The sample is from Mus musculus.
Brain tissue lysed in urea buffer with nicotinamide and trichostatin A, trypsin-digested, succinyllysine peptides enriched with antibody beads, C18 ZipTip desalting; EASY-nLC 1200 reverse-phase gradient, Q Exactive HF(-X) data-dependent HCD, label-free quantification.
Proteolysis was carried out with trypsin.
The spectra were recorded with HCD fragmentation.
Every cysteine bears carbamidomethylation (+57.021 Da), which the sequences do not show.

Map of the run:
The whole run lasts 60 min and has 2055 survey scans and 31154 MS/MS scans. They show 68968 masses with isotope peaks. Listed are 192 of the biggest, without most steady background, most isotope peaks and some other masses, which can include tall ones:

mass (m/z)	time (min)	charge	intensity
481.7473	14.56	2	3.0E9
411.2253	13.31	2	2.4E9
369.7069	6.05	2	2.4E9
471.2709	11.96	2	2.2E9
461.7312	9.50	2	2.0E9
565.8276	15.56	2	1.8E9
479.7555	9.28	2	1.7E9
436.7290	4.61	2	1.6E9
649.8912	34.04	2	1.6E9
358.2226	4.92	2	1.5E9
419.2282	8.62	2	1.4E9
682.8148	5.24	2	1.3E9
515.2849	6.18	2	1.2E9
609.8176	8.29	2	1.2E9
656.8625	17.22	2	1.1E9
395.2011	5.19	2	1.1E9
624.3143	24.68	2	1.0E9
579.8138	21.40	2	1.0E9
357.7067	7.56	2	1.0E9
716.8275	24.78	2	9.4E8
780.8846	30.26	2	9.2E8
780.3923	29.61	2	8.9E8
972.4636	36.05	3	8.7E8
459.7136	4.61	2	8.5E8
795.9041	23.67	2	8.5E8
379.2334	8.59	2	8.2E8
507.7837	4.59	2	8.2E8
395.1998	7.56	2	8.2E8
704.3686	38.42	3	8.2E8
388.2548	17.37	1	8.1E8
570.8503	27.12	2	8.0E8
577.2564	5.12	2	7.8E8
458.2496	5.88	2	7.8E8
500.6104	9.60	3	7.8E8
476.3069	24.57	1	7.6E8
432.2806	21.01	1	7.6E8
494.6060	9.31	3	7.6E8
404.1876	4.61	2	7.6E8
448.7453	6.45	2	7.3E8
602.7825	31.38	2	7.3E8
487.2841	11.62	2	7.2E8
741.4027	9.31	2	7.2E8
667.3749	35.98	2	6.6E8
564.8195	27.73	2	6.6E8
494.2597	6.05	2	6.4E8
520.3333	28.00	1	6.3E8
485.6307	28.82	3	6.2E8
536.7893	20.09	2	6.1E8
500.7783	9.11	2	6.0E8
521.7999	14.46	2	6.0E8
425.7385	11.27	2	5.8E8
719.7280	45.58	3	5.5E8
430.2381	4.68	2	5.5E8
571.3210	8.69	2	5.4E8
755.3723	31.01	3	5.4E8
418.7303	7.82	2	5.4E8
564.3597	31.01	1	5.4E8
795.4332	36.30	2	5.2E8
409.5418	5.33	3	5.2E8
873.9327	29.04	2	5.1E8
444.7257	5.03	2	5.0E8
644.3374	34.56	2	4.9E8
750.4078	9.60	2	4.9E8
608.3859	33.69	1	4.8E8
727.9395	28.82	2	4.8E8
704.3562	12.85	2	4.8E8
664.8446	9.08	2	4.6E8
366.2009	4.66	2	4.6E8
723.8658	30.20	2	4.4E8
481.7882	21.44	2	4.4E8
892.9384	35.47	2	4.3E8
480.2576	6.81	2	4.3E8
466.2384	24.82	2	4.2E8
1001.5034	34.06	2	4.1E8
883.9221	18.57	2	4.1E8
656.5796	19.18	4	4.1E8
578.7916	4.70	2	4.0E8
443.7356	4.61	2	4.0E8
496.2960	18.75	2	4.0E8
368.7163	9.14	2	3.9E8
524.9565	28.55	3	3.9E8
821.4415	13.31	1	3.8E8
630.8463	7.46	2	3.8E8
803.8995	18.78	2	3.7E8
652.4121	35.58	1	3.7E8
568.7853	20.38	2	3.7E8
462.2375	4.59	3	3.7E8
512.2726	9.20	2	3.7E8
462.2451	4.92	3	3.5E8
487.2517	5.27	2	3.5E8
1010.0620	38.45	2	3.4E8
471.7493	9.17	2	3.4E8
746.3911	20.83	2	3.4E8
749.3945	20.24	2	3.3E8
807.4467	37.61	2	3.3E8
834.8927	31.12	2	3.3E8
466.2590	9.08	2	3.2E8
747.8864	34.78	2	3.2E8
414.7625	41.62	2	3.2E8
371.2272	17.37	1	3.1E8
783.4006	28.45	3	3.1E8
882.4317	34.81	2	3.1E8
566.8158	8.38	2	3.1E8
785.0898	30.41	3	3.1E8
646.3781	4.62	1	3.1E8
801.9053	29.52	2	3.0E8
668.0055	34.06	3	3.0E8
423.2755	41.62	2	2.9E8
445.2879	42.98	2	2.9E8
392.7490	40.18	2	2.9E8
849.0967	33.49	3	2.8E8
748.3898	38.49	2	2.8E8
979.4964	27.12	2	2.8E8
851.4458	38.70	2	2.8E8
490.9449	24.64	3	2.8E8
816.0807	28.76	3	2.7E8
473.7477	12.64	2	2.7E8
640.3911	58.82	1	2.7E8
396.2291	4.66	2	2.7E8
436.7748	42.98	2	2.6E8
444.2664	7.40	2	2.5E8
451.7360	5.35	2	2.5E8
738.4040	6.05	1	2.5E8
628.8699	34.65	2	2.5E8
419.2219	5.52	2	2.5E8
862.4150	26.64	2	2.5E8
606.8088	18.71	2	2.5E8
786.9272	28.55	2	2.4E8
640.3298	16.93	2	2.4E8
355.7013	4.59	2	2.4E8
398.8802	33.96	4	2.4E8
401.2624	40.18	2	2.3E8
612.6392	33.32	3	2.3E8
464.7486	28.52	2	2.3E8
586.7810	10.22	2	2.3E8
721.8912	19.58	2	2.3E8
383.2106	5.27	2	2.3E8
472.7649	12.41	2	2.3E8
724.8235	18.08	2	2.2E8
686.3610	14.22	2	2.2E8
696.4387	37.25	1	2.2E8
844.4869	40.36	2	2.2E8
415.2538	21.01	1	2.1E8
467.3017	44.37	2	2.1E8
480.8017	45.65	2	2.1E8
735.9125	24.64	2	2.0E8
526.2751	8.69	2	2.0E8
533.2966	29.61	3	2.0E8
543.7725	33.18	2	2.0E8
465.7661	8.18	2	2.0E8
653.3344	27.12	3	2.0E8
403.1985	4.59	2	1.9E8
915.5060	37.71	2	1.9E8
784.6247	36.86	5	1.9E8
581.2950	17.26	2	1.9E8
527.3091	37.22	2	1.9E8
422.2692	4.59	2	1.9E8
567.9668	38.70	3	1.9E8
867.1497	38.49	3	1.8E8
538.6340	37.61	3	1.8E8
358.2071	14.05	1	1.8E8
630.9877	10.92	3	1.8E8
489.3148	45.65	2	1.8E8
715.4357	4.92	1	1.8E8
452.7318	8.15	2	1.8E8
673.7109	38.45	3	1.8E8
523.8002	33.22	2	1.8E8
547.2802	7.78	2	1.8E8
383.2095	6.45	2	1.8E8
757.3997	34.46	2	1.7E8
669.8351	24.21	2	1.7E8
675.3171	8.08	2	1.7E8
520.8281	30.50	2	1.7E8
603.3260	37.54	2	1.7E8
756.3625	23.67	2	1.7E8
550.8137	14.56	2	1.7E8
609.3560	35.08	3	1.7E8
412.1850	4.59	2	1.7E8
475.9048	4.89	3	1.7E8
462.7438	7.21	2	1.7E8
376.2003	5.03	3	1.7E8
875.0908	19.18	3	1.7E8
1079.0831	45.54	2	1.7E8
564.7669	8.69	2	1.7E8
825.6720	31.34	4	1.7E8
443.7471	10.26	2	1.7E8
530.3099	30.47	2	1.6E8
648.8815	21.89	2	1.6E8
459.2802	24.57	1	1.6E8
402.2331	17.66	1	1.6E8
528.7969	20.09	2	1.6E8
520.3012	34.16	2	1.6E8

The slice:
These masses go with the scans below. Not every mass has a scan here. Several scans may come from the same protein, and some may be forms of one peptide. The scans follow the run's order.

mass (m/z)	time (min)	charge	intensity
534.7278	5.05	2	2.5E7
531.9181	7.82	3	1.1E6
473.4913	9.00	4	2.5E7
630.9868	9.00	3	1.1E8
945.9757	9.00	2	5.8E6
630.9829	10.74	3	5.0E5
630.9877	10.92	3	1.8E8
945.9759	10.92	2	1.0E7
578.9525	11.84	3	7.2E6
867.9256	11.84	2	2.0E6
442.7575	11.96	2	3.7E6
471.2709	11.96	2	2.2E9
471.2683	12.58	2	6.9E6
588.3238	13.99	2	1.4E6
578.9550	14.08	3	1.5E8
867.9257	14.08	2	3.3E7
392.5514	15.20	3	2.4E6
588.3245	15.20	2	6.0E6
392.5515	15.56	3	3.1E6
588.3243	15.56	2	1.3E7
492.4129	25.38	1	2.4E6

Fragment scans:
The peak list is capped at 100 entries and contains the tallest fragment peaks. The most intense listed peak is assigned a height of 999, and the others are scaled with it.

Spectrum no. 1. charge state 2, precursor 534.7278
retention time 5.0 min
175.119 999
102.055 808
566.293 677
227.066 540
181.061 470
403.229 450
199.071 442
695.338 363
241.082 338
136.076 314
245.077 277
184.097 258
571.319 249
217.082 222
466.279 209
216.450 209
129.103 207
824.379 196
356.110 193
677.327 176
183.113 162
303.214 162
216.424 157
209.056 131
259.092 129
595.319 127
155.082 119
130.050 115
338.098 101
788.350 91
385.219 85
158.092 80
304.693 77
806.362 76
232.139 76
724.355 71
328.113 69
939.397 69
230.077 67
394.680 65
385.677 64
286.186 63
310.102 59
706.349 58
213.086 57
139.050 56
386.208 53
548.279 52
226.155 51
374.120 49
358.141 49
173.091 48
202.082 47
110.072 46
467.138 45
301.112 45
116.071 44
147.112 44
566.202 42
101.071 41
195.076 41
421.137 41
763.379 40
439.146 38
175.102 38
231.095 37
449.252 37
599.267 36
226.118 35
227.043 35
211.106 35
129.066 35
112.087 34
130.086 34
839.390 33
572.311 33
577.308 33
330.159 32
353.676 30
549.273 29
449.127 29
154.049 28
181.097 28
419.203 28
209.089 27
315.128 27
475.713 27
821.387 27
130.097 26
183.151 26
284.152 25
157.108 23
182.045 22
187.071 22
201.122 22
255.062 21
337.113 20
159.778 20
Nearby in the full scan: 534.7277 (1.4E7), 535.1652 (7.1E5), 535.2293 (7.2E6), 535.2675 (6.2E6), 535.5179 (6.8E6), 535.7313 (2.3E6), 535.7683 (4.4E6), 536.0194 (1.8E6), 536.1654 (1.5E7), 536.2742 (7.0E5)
Candidates, best first:
* EDEEYK(succ)R (0.99)
Ions assigned:
a1	102.055
immonium R-NH3	112.087
immonium Y	136.076
y1-H2O	157.108
y1-NH3	158.092
y1	175.119
a2	217.082
b2-H2O	227.066
int(EE-H2O)	241.082
b2	245.077
int(EE)	259.092
b3-H2O	356.110
b3	374.120
y2-H2O	385.219
y2	403.229
y3-H2O	548.279
y3-NH3	549.273
y3	566.293
y4-H2O	677.327
y4	695.338
y5-H2O	806.362
y5	824.379
y6	939.397

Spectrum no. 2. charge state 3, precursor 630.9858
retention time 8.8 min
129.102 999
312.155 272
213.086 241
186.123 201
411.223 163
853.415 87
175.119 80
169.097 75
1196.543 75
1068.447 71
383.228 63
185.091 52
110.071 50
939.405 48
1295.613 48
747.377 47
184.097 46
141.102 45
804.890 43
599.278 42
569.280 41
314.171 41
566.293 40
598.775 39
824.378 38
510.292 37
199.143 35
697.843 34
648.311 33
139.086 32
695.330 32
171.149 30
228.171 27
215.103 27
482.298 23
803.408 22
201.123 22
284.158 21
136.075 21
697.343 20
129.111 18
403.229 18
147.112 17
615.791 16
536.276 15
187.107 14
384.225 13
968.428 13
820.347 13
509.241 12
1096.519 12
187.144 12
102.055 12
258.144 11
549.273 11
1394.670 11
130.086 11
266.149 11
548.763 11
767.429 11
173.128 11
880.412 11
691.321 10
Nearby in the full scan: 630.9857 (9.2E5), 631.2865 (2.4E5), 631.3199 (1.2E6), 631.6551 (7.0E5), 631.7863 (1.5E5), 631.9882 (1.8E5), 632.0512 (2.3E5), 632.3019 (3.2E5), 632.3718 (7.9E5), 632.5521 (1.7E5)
Relative to scan 1, this peptide measures about 822.49 Da heavier. Recurring here: scan 1's y1, y2, y3, y4, y5 and y6.
Candidates, best first:
* GKPDVVVKEDEEYK(succ)R (0.99)
Ions assigned:
immonium E	102.055
immonium Y	136.075
b2-NH3	169.097
y1	175.119
b2	186.123
b3-NH3	266.149
int(PDV)	312.155
int(DVV)	314.171
y2	403.229
int(PDVV)	411.223
int(PDVVV)	510.292
y3	566.293
y13 3+	569.280
y8 2+	598.775
y8 2+ isotope	599.278
y9 2+	648.311
y4	695.330
y10 2+	697.843
y11 2+	747.377
y12 2+	804.890
y5	824.378
y13 2+	853.415
y6	939.405
y7	1068.447
y8	1196.543
y9	1295.613
y10	1394.670

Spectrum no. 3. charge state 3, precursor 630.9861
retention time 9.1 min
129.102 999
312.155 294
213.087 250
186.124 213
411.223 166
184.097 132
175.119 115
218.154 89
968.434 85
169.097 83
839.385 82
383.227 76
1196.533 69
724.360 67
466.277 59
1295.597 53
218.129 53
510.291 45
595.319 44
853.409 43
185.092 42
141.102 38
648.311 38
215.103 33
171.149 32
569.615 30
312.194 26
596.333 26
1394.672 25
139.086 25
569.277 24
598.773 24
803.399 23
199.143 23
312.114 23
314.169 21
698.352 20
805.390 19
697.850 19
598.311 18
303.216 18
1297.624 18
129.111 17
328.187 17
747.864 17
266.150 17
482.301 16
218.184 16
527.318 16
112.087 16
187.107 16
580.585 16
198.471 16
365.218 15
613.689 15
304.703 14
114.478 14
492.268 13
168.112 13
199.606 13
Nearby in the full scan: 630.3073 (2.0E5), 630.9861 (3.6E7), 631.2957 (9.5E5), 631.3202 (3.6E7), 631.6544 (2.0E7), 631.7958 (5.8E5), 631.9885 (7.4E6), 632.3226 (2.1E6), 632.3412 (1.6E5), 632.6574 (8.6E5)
The same precursor as scan 2 and at about the same time. A modification may sit on another residue here, which would move the fragments between the two sites. Shared peaks include scan 2's y8, y8 2+, y9, y9 2+, y10, y10 2+, y13 2+ and y13 3+.
Candidates, best first:
* GKPDVVVK(succ)EDEEYKR (0.99)
Ions assigned:
immonium R-NH3	112.087
b2-H2O	168.112
b2-NH3	169.097
y1	175.119
b2	186.124
b4 2+	199.606
b3-NH3	266.150
y2	303.216
int(PDV)	312.155
int(DVV)	314.169
int(PDVV)	411.223
y3	466.277
int(PDVVV)	510.291
y13 3+	569.277
y13 3+ isotope	569.615
y4	595.319
b6	596.333
y8 2+	598.773
y9 2+	648.311
y10 2+	697.850
y10 2+ isotope	698.352
y5	724.360
y6	839.385
y13 2+	853.409
y7	968.434
y8	1196.533
y9	1295.597
y10	1394.672

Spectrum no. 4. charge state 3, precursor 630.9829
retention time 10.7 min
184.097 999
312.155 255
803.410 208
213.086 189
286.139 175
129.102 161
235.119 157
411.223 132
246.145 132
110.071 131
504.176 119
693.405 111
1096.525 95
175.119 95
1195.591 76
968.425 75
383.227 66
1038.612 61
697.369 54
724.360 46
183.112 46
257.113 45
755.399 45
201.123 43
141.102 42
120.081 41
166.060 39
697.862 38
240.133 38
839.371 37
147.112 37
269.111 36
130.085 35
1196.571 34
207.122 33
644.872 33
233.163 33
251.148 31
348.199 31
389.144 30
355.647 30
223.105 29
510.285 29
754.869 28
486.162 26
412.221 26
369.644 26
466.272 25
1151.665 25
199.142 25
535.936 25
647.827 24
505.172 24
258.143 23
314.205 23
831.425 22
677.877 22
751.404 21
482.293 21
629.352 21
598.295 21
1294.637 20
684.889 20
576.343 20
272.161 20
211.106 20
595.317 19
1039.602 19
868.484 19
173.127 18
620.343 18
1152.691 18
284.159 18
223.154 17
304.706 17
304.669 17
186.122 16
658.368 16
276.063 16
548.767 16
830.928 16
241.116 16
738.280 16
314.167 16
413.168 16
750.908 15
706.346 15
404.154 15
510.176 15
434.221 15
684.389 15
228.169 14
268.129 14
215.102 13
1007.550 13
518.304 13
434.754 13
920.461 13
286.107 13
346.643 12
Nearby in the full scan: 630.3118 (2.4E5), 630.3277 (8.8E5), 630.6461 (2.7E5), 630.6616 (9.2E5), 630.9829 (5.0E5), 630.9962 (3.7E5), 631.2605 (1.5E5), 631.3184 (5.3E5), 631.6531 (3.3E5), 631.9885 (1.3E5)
The same precursor as scan 3, but 2 min later. A modification may sit on another residue here, which would move the fragments between the two sites. Shared peaks include scan 3's y1, y3, y4, y5 and y7.
Candidates, best first:
* GK(succ)PDVVVKEDEEYKR (0.90)
Ions assigned:
y1	175.119
a2	258.143
b2-H2O	268.129
b2-NH3	269.111
b2	286.139
int(PDV)	312.155
int(PDVV)	411.223
y3	466.272
y13 3+	535.936
y8 2+	548.767
y4	595.317
y9 2+	598.295
y10 2+	647.827
y11 2+	697.369
y5-H2O	706.346
y5	724.360
y12 2+	754.869
y13 2+	803.410
y7	968.425
y8	1096.525
y9	1195.591

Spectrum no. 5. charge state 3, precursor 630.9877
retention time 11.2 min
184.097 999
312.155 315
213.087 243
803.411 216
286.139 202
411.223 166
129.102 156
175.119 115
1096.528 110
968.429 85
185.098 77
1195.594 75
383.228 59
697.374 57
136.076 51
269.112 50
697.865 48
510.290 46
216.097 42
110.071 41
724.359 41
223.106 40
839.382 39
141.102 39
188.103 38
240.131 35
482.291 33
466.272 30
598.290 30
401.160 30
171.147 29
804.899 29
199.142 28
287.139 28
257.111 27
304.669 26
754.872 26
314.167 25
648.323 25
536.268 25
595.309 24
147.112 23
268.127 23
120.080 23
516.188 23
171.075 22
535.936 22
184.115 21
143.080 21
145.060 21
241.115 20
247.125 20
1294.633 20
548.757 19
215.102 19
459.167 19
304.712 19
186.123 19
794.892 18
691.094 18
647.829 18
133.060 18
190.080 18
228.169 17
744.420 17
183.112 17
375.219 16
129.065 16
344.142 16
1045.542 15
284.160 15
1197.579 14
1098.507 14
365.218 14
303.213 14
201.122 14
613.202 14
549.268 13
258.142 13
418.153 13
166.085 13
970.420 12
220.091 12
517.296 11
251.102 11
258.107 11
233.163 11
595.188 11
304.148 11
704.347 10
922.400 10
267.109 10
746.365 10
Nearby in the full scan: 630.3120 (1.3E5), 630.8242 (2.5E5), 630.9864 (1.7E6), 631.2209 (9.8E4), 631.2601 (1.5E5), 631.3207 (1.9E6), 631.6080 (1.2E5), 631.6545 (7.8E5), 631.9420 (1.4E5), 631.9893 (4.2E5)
Same precursor as scan 3, but 2 min later. A modification may sit on another residue here, which would move the fragments between the two sites. Recurring here: scan 3's y1, y2, y3, y4, y5, y6 and y7.
Candidates, best first:
* GK(succ)PDVVVKEDEEYKR (0.99)
Ions assigned:
immonium Y	136.076
y1	175.119
a2	258.142
b2-H2O	268.127
b2-NH3	269.112
b2	286.139
y2	303.213
int(PDV)	312.155
int(PDVV)	411.223
y3	466.272
int(PDVVV)	510.290
y13 3+	535.936
y13 3+ isotope	536.268
y8 2+	548.757
y4	595.309
y9 2+	598.290
y10 2+	647.829
y11 2+	697.374
b12-H2O 2+	704.347
y5	724.359
y12-NH3 2+	746.365
y12 2+	754.872
y13-NH3 2+	794.892
y13 2+	803.411
y6	839.382
y7	968.429
y8	1096.528
y9	1195.594

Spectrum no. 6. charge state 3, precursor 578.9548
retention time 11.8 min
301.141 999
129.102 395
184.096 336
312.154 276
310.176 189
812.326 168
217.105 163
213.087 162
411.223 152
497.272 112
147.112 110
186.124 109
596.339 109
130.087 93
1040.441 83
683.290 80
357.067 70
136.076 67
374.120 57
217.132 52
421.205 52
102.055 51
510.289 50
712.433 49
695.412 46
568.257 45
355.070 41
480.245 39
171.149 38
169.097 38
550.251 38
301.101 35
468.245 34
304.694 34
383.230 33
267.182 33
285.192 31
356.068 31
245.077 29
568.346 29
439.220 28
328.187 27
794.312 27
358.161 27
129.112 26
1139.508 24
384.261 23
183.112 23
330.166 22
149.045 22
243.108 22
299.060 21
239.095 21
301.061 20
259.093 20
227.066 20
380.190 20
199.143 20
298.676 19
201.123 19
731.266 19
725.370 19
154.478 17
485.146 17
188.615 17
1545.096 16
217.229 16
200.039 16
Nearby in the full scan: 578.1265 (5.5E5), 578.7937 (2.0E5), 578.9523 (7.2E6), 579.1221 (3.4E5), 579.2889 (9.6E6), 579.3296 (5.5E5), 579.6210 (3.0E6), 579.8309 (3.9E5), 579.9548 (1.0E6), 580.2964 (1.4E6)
Relative to scan 2, the neutral mass is about 156.09 Da lighter. Recurring here: scan 2's b2. Shifted by that mass: scan 2's y8 to 1040.441 (y7 here), y9 to 1139.508 (y8 here).
Candidates, best first:
* GKPDVVVK(succ)EDEEYK (0.99)
Ions assigned:
immonium E	102.055
y1-H2O	129.102
y1-NH3	130.087
immonium Y	136.076
y1	147.112
b2-NH3	169.097
b2	186.124
b6 2+	298.676
y2	310.176
int(PDV)	312.154
int(EDE)	374.120
b4-H2O	380.190
int(PDVV)	411.223
y3-H2O	421.205
y3	439.220
b5-NH3	480.245
b5	497.272
int(PDVVV)	510.289
y4-H2O	550.251
y4	568.257
a6	568.346
b6	596.339
y5	683.290
b7	695.412
y6-H2O	794.312
y6	812.326
y7	1040.441
y8	1139.508

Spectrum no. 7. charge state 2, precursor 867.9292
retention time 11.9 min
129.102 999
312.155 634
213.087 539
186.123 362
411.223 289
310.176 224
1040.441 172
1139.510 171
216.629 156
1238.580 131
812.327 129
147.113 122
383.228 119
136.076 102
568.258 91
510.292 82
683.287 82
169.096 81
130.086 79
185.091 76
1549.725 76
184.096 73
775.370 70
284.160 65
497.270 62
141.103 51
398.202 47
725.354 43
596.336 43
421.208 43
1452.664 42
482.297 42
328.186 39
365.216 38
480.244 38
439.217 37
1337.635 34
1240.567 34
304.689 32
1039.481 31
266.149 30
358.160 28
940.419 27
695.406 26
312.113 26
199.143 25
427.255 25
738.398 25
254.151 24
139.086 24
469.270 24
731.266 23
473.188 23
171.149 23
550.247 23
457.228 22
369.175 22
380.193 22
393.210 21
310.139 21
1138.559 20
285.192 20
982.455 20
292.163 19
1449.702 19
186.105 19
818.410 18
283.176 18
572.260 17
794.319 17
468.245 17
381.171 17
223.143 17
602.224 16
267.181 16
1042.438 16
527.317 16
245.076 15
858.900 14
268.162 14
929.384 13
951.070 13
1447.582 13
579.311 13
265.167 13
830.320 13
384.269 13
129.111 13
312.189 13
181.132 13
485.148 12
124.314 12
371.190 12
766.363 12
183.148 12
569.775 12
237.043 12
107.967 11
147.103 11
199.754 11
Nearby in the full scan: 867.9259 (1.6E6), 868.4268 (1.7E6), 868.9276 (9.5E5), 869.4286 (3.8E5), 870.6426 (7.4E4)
The same neutral mass as scan 6, at another charge and at about the same time. The peaks in common include that scan's y1, y2, y3, y4, y5, y6, y7 and y8.
Candidates, best first:
* GKPDVVVK(succ)EDEEYK (0.99)
Ions assigned:
y1-H2O	129.102
y1-NH3	130.086
immonium Y	136.076
y1	147.113
b2-NH3	169.096
b2	186.123
b3-H2O	265.167
b3-NH3	266.149
b3	283.176
y2-H2O	292.163
y2	310.176
int(PDV)	312.155
b4-H2O	380.193
b4-NH3	381.171
b4	398.202
int(PDVV)	411.223
y3-H2O	421.208
int(VVK(succ))	427.255
y3	439.217
int(VK(succ)E)	457.228
int(K(succ)ED)	473.188
b5-NH3	480.244
b5	497.270
int(PDVVV)	510.292
y4-H2O	550.247
y4	568.258
b6-NH3	579.311
b6	596.336
y5	683.287
b7	695.406
int(PDVVVK(succ))	738.398
y12-H2O 2+	766.363
y12 2+	775.370
y6-H2O	794.319
y6	812.327
y7	1040.441
y8	1139.510
y9	1238.580
y10	1337.635
y11	1452.664
y12	1549.725

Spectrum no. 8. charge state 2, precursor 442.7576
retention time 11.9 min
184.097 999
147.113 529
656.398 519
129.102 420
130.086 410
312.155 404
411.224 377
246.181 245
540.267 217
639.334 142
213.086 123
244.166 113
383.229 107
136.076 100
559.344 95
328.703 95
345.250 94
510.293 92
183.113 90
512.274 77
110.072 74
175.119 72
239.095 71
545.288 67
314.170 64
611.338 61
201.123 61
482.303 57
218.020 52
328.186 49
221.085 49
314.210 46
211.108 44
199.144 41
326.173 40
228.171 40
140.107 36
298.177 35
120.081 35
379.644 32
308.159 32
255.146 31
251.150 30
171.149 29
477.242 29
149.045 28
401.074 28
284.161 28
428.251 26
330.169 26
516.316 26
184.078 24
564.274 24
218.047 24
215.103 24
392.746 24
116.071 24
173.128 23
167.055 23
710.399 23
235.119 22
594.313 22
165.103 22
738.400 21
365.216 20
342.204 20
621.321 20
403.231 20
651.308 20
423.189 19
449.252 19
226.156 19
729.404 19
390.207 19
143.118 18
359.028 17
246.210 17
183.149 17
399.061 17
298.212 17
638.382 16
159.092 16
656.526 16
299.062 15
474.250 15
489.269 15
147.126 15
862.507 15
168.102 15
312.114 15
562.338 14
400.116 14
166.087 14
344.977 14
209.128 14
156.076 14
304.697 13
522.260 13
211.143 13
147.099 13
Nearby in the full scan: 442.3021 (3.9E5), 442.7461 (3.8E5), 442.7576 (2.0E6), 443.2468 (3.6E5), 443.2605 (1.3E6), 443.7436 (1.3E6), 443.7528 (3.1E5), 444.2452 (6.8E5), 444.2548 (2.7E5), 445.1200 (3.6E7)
Candidates, best first:
* K(succ)PDVVVK (0.90)
Ions assigned:
y1-H2O	129.102
y1-NH3	130.086
y1	147.113
a1	201.123
y2-H2O	228.171
y2	246.181
a2	298.177
int(VVV)	298.212
b2-H2O	308.159
int(PDV)	312.155
int(DVV)	314.170
b2	326.173
y6 2+	328.703
y3	345.250
int(PDVV)	411.224
b3-H2O	423.189
int(PDVVV)	510.293
a4	512.274
b4-H2O	522.260
b4	540.267
y5	559.344
a5	611.338
b5-H2O	621.321
y6-H2O	638.382
b5	639.334
y6	656.398
b6	738.400

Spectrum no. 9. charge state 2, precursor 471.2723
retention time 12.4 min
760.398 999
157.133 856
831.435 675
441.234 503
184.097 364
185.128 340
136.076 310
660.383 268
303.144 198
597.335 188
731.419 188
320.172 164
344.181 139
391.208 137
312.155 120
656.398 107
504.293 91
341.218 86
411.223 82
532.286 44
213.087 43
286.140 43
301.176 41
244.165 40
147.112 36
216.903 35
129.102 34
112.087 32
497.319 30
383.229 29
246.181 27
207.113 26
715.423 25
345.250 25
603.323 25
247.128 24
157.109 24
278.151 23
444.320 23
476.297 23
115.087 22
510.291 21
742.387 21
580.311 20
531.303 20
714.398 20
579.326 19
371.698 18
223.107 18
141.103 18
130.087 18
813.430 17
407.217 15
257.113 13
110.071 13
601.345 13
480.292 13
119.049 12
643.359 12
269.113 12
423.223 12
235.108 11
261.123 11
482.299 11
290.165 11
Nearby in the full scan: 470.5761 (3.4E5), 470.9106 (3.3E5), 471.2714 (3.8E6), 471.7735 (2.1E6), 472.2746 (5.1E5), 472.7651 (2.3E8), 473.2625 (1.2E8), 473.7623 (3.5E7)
Against scan 8, this peptide measures about 57.03 Da heavier. The two peak together, so the shorter may have broken off the longer in the ion source. The peaks in common include scan 8's y1, y2, y3 and y6.
Candidates, best first:
* GK(succ)PDVVVK (0.90)
Ions assigned:
y1-H2O	129.102
y1-NH3	130.087
y1	147.112
y2	246.181
b2-NH3	269.113
b2	286.140
y3	345.250
y4	444.320
y6	656.398

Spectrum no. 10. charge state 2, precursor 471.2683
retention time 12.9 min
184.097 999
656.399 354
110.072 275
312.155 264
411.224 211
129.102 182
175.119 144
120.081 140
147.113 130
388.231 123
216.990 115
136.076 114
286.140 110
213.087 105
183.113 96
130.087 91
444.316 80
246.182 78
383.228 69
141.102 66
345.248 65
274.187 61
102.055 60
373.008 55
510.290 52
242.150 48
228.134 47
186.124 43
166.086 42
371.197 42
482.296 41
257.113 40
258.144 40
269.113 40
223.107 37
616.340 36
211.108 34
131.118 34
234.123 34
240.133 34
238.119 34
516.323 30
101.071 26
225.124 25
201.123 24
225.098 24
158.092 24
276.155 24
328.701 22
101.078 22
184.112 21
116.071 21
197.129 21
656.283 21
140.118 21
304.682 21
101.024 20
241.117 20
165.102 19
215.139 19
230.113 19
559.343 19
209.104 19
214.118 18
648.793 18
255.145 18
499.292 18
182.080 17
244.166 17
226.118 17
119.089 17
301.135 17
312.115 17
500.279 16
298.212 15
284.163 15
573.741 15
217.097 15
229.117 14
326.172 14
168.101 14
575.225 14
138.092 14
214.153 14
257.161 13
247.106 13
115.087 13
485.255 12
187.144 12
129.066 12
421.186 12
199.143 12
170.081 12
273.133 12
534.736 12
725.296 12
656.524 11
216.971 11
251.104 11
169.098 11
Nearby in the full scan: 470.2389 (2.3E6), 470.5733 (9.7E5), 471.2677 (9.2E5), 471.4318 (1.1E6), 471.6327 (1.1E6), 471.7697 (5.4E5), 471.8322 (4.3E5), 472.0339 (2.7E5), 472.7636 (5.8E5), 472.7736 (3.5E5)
The same precursor as scan 9 and at about the same time. Recurring here: that scan's b2, y1, y2, y3, y4 and y6.
Candidates, best first:
* GK(succ)PDVVVK (0.99)
Ions assigned:
y1-H2O	129.102
y1-NH3	130.087
y1	147.113
y4-NH3 2+	214.153
y2	246.182
a2	258.144
b2-NH3	269.113
b2	286.140
y6 2+	328.701
y3	345.248
y4	444.316
y5	559.343
y6	656.399

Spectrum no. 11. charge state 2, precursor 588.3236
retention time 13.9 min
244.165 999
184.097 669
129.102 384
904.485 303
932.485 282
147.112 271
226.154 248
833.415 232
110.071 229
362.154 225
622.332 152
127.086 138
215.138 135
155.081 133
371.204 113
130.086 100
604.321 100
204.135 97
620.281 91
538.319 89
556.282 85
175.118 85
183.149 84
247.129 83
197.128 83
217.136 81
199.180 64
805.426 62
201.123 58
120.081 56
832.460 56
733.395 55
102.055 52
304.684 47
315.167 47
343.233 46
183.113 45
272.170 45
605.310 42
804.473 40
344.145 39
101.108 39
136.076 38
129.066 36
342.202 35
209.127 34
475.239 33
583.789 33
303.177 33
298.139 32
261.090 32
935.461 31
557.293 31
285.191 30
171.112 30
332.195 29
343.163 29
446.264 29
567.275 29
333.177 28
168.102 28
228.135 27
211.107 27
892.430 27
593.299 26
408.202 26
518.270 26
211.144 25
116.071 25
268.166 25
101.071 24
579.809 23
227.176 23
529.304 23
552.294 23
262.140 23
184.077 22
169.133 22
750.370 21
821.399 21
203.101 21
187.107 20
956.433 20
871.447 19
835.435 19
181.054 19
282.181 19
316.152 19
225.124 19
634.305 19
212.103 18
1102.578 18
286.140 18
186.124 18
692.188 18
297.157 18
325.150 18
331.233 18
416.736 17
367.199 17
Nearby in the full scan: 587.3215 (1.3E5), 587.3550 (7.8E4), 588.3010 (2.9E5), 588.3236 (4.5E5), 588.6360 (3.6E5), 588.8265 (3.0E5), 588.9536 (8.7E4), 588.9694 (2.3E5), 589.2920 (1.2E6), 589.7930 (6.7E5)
Candidates, best first:
* RVDFSK(succ)VPK (0.80)
Ions assigned:
immonium K	101.108
immonium F	120.081
y1-H2O	129.102
y1-NH3	130.086
y1	147.112
y2-H2O	226.154
y2	244.165
y3	343.233
b3	371.204
b6-H2O 2+	408.202
b4	518.270
precursor-NH3 2+	579.809
b5	605.310
b6	833.415
a7	904.485
b7	932.485

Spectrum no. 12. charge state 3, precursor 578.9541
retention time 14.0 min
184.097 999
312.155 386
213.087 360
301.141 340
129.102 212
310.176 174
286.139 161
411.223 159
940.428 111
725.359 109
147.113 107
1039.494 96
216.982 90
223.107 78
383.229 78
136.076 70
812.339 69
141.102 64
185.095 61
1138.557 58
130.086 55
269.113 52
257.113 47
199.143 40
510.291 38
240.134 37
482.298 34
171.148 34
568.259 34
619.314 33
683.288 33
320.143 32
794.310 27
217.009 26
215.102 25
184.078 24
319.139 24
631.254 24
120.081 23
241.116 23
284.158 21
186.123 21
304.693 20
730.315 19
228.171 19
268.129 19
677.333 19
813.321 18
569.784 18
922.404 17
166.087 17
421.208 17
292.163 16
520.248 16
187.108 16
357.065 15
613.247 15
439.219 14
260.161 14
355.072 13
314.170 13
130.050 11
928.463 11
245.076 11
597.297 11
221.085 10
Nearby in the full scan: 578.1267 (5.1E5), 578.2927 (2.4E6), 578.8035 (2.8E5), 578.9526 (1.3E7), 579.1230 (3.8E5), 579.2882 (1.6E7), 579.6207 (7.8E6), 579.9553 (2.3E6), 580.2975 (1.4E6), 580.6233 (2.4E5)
The same precursor as scan 6, but 2 min later. A modification may sit on another residue here, which would move the fragments between the two sites. Recurring here: that scan's y1, y2, y3, y4, y5 and y6.
Candidates, best first:
* GK(succ)PDVVVKEDEEYK (0.99)
Ions assigned:
y1-H2O	129.102
y1-NH3	130.086
immonium Y	136.076
y1	147.113
b2-H2O	268.129
b2-NH3	269.113
b2	286.139
y2-H2O	292.163
y2	310.176
int(PDV)	312.155
int(DVV)	314.170
int(PDVV)	411.223
y3-H2O	421.208
y3	439.219
int(PDVVV)	510.291
y8 2+	520.248
y4	568.259
y9 2+	569.784
y10 2+	619.314
y5	683.288
y12 2+	725.359
y6-H2O	794.310
y6	812.339
y7-H2O	922.404
y7	940.428
y8	1039.494
y9	1138.557

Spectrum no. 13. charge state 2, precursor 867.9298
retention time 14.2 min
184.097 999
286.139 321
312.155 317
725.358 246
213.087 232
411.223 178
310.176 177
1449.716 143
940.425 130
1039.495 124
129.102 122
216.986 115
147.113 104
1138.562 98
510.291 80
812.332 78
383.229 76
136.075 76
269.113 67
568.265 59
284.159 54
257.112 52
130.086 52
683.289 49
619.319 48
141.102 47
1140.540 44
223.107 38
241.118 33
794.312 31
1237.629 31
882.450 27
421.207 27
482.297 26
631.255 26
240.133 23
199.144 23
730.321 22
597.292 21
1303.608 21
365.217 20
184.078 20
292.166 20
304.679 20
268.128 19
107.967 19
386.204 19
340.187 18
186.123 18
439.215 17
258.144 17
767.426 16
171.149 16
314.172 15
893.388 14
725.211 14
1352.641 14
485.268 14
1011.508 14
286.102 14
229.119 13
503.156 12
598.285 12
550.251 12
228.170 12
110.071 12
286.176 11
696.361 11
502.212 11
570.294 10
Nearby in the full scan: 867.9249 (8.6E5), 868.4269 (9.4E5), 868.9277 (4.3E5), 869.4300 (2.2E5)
The same precursor as scan 7, but 2 min later. A modification may sit on another residue here, which would move the fragments between the two sites. Recurring here: that scan's y1, y2, y3, y4, y5 and y6.
Candidates, best first:
* GK(succ)PDVVVKEDEEYK (0.90)
Ions assigned:
y1-H2O	129.102
y1-NH3	130.086
immonium Y	136.075
y1	147.113
int(VV-CO)	171.149
int(VV)	199.144
int(PD)	213.087
int(VK)	228.170
a2	258.144
b2-H2O	268.128
b2-NH3	269.113
b2	286.139
y2-H2O	292.166
y2	310.176
int(PDV)	312.155
int(DVV)	314.172
int(PDVV)	411.223
y3-H2O	421.207
y3	439.215
int(KEDE)	502.212
int(PDVVV)	510.291
y4-H2O	550.251
y4	568.265
b5	597.292
y10 2+	619.319
y5	683.289
b6	696.361
y12 2+	725.358
y6-H2O	794.312
y6	812.332
y7	940.425
y8	1039.495
y9	1138.562
y10	1237.629
y11	1352.641
y12	1449.716

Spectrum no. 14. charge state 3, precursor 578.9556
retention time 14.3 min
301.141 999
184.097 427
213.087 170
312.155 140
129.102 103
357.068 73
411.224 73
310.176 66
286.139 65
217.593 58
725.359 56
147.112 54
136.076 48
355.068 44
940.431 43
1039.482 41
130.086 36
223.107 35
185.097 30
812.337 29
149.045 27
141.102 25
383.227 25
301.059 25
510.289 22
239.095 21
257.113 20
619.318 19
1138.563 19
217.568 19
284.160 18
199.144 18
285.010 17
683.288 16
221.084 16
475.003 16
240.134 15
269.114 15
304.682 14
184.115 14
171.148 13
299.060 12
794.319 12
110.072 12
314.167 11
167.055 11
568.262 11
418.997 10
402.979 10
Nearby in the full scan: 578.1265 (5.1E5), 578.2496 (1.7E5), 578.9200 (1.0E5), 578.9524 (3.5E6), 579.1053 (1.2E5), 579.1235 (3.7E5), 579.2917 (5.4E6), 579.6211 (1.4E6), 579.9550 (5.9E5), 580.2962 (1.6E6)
The same neutral mass as scan 13, at another charge and at about the same time. The peaks in common include scan 13's y2, y4, y5, y6, y7, y9, y10 2+ and y12 2+.
Candidates, best first:
* GK(succ)PDVVVKEDEEYK (0.90)
Ions assigned:
y1-H2O	129.102
y1-NH3	130.086
immonium Y	136.076
y1	147.112
b2-NH3	269.114
b2	286.139
y2	310.176
y4	568.262
y10 2+	619.318
y5	683.288
y12 2+	725.359
y6-H2O	794.319
y6	812.337
y7	940.431
y9	1138.563

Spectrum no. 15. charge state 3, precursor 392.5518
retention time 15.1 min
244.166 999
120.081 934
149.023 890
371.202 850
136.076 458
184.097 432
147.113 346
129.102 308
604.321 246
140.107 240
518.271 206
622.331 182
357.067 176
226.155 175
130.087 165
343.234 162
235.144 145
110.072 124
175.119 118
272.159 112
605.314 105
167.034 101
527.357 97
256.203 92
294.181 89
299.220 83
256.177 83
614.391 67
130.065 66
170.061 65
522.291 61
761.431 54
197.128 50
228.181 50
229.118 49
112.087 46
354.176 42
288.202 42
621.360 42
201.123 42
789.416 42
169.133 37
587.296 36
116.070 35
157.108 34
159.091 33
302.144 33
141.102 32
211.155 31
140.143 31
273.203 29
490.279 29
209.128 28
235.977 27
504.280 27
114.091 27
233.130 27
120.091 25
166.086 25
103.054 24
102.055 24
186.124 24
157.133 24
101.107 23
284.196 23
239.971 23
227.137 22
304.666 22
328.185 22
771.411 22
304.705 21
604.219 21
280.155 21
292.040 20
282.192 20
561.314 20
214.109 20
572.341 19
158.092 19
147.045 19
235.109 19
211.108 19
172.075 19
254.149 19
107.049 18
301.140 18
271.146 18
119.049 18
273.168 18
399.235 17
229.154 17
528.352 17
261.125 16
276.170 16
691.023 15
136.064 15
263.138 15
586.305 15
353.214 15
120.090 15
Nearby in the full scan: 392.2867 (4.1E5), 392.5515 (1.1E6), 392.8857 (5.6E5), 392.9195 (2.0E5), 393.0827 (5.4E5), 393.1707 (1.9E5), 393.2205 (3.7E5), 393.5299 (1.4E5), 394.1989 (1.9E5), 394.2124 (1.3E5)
Candidates, best first:
* RVDFSK(succ)VPK (0.95)
Ions assigned:
immonium K	101.107
immonium R-NH3	112.087
b2-NH3 2+	120.081
y1-H2O	129.102
y1-NH3	130.087
y1	147.113
int(VP-CO)	169.133
int(VP)	197.128
y2-H2O	226.155
y2-NH3	227.137
a2	228.181
int(FS)	235.109
y2	244.166
b2	256.177
int(K(succ)V)	328.185
y3	343.234
b3-NH3	354.176
b3	371.202
a4	490.279
b4	518.271
b5-H2O	587.296

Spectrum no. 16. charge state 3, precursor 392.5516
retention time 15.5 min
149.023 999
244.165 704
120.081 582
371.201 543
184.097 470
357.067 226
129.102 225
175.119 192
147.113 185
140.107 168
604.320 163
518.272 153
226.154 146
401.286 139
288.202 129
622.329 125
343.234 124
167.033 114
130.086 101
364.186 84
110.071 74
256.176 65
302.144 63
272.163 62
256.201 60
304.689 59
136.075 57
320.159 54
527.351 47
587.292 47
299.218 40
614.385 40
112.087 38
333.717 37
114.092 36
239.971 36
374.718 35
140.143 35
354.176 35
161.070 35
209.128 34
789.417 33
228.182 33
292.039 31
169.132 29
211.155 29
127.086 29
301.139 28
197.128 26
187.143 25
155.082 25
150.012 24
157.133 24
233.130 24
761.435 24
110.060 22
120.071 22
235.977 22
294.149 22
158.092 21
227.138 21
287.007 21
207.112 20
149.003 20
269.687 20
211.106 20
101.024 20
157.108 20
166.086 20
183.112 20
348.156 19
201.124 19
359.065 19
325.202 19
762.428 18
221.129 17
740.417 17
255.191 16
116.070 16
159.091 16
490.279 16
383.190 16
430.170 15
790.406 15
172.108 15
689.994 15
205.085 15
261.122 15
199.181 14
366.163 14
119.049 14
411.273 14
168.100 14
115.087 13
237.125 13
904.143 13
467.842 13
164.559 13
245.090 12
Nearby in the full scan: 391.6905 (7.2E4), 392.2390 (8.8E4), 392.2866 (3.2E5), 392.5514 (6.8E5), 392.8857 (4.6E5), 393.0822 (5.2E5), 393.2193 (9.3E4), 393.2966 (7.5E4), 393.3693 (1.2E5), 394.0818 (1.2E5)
The same precursor as scan 15 and at about the same time. Recurring here: scan 15's b2, b3, b4, y1, y2 and y3.
Candidates, best first:
* RVDFSK(succ)VPK (0.90)
Ions assigned:
immonium R-NH3	112.087
b2-NH3 2+	120.081
y1-H2O	129.102
y1-NH3	130.086
y1	147.113
y2-H2O	226.154
y2-NH3	227.138
a2	228.182
y2	244.165
b2	256.176
b5-H2O 2+	294.149
y3	343.234
b3-NH3	354.176
b3	371.201
a4	490.279
b4	518.272
b5-H2O	587.292

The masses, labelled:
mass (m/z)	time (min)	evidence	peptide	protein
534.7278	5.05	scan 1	EDEEYK(succ)R	Acat1
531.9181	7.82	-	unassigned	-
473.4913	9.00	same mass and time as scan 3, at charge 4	GKPDVVVK(succ)EDEEYKR	Acat1
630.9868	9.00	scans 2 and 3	GKPDVVVKEDEEYK(succ)R	Acat1
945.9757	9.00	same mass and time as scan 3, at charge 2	GKPDVVVK(succ)EDEEYKR	Acat1
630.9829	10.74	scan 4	GK(succ)PDVVVKEDEEYKR	Acat1
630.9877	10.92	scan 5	GK(succ)PDVVVKEDEEYKR	Acat1
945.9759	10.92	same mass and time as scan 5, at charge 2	GK(succ)PDVVVKEDEEYKR	Acat1
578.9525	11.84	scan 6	GKPDVVVK(succ)EDEEYK	Acat1
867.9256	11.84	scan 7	GKPDVVVK(succ)EDEEYK	Acat1
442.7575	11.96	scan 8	K(succ)PDVVVK	Acat1
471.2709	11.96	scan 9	GK(succ)PDVVVK	Acat1
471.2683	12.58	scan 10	GK(succ)PDVVVK	Acat1
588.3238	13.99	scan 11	RVDFSK(succ)VPK (uncertain)	Acat1, if the peptide is right
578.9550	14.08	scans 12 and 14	GK(succ)PDVVVKEDEEYK	Acat1
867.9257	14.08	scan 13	GK(succ)PDVVVKEDEEYK	Acat1
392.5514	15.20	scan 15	RVDFSK(succ)VPK	Acat1
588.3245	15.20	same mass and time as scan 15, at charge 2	RVDFSK(succ)VPK	Acat1
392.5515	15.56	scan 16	RVDFSK(succ)VPK	Acat1
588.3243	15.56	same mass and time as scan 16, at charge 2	RVDFSK(succ)VPK	Acat1
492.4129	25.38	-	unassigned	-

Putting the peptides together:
- Scans 1, 2, 3, 4, 5, 6, 7, 8, 9, 10, 12, 13, 14, 15 and 16: 6 peptides of Acetyl-CoA acetyltransferase, mitochondrial (Acat1, Q8QZT1). These scans cover residues 241-263 of its 424 residues. Scan 11 may belong here too.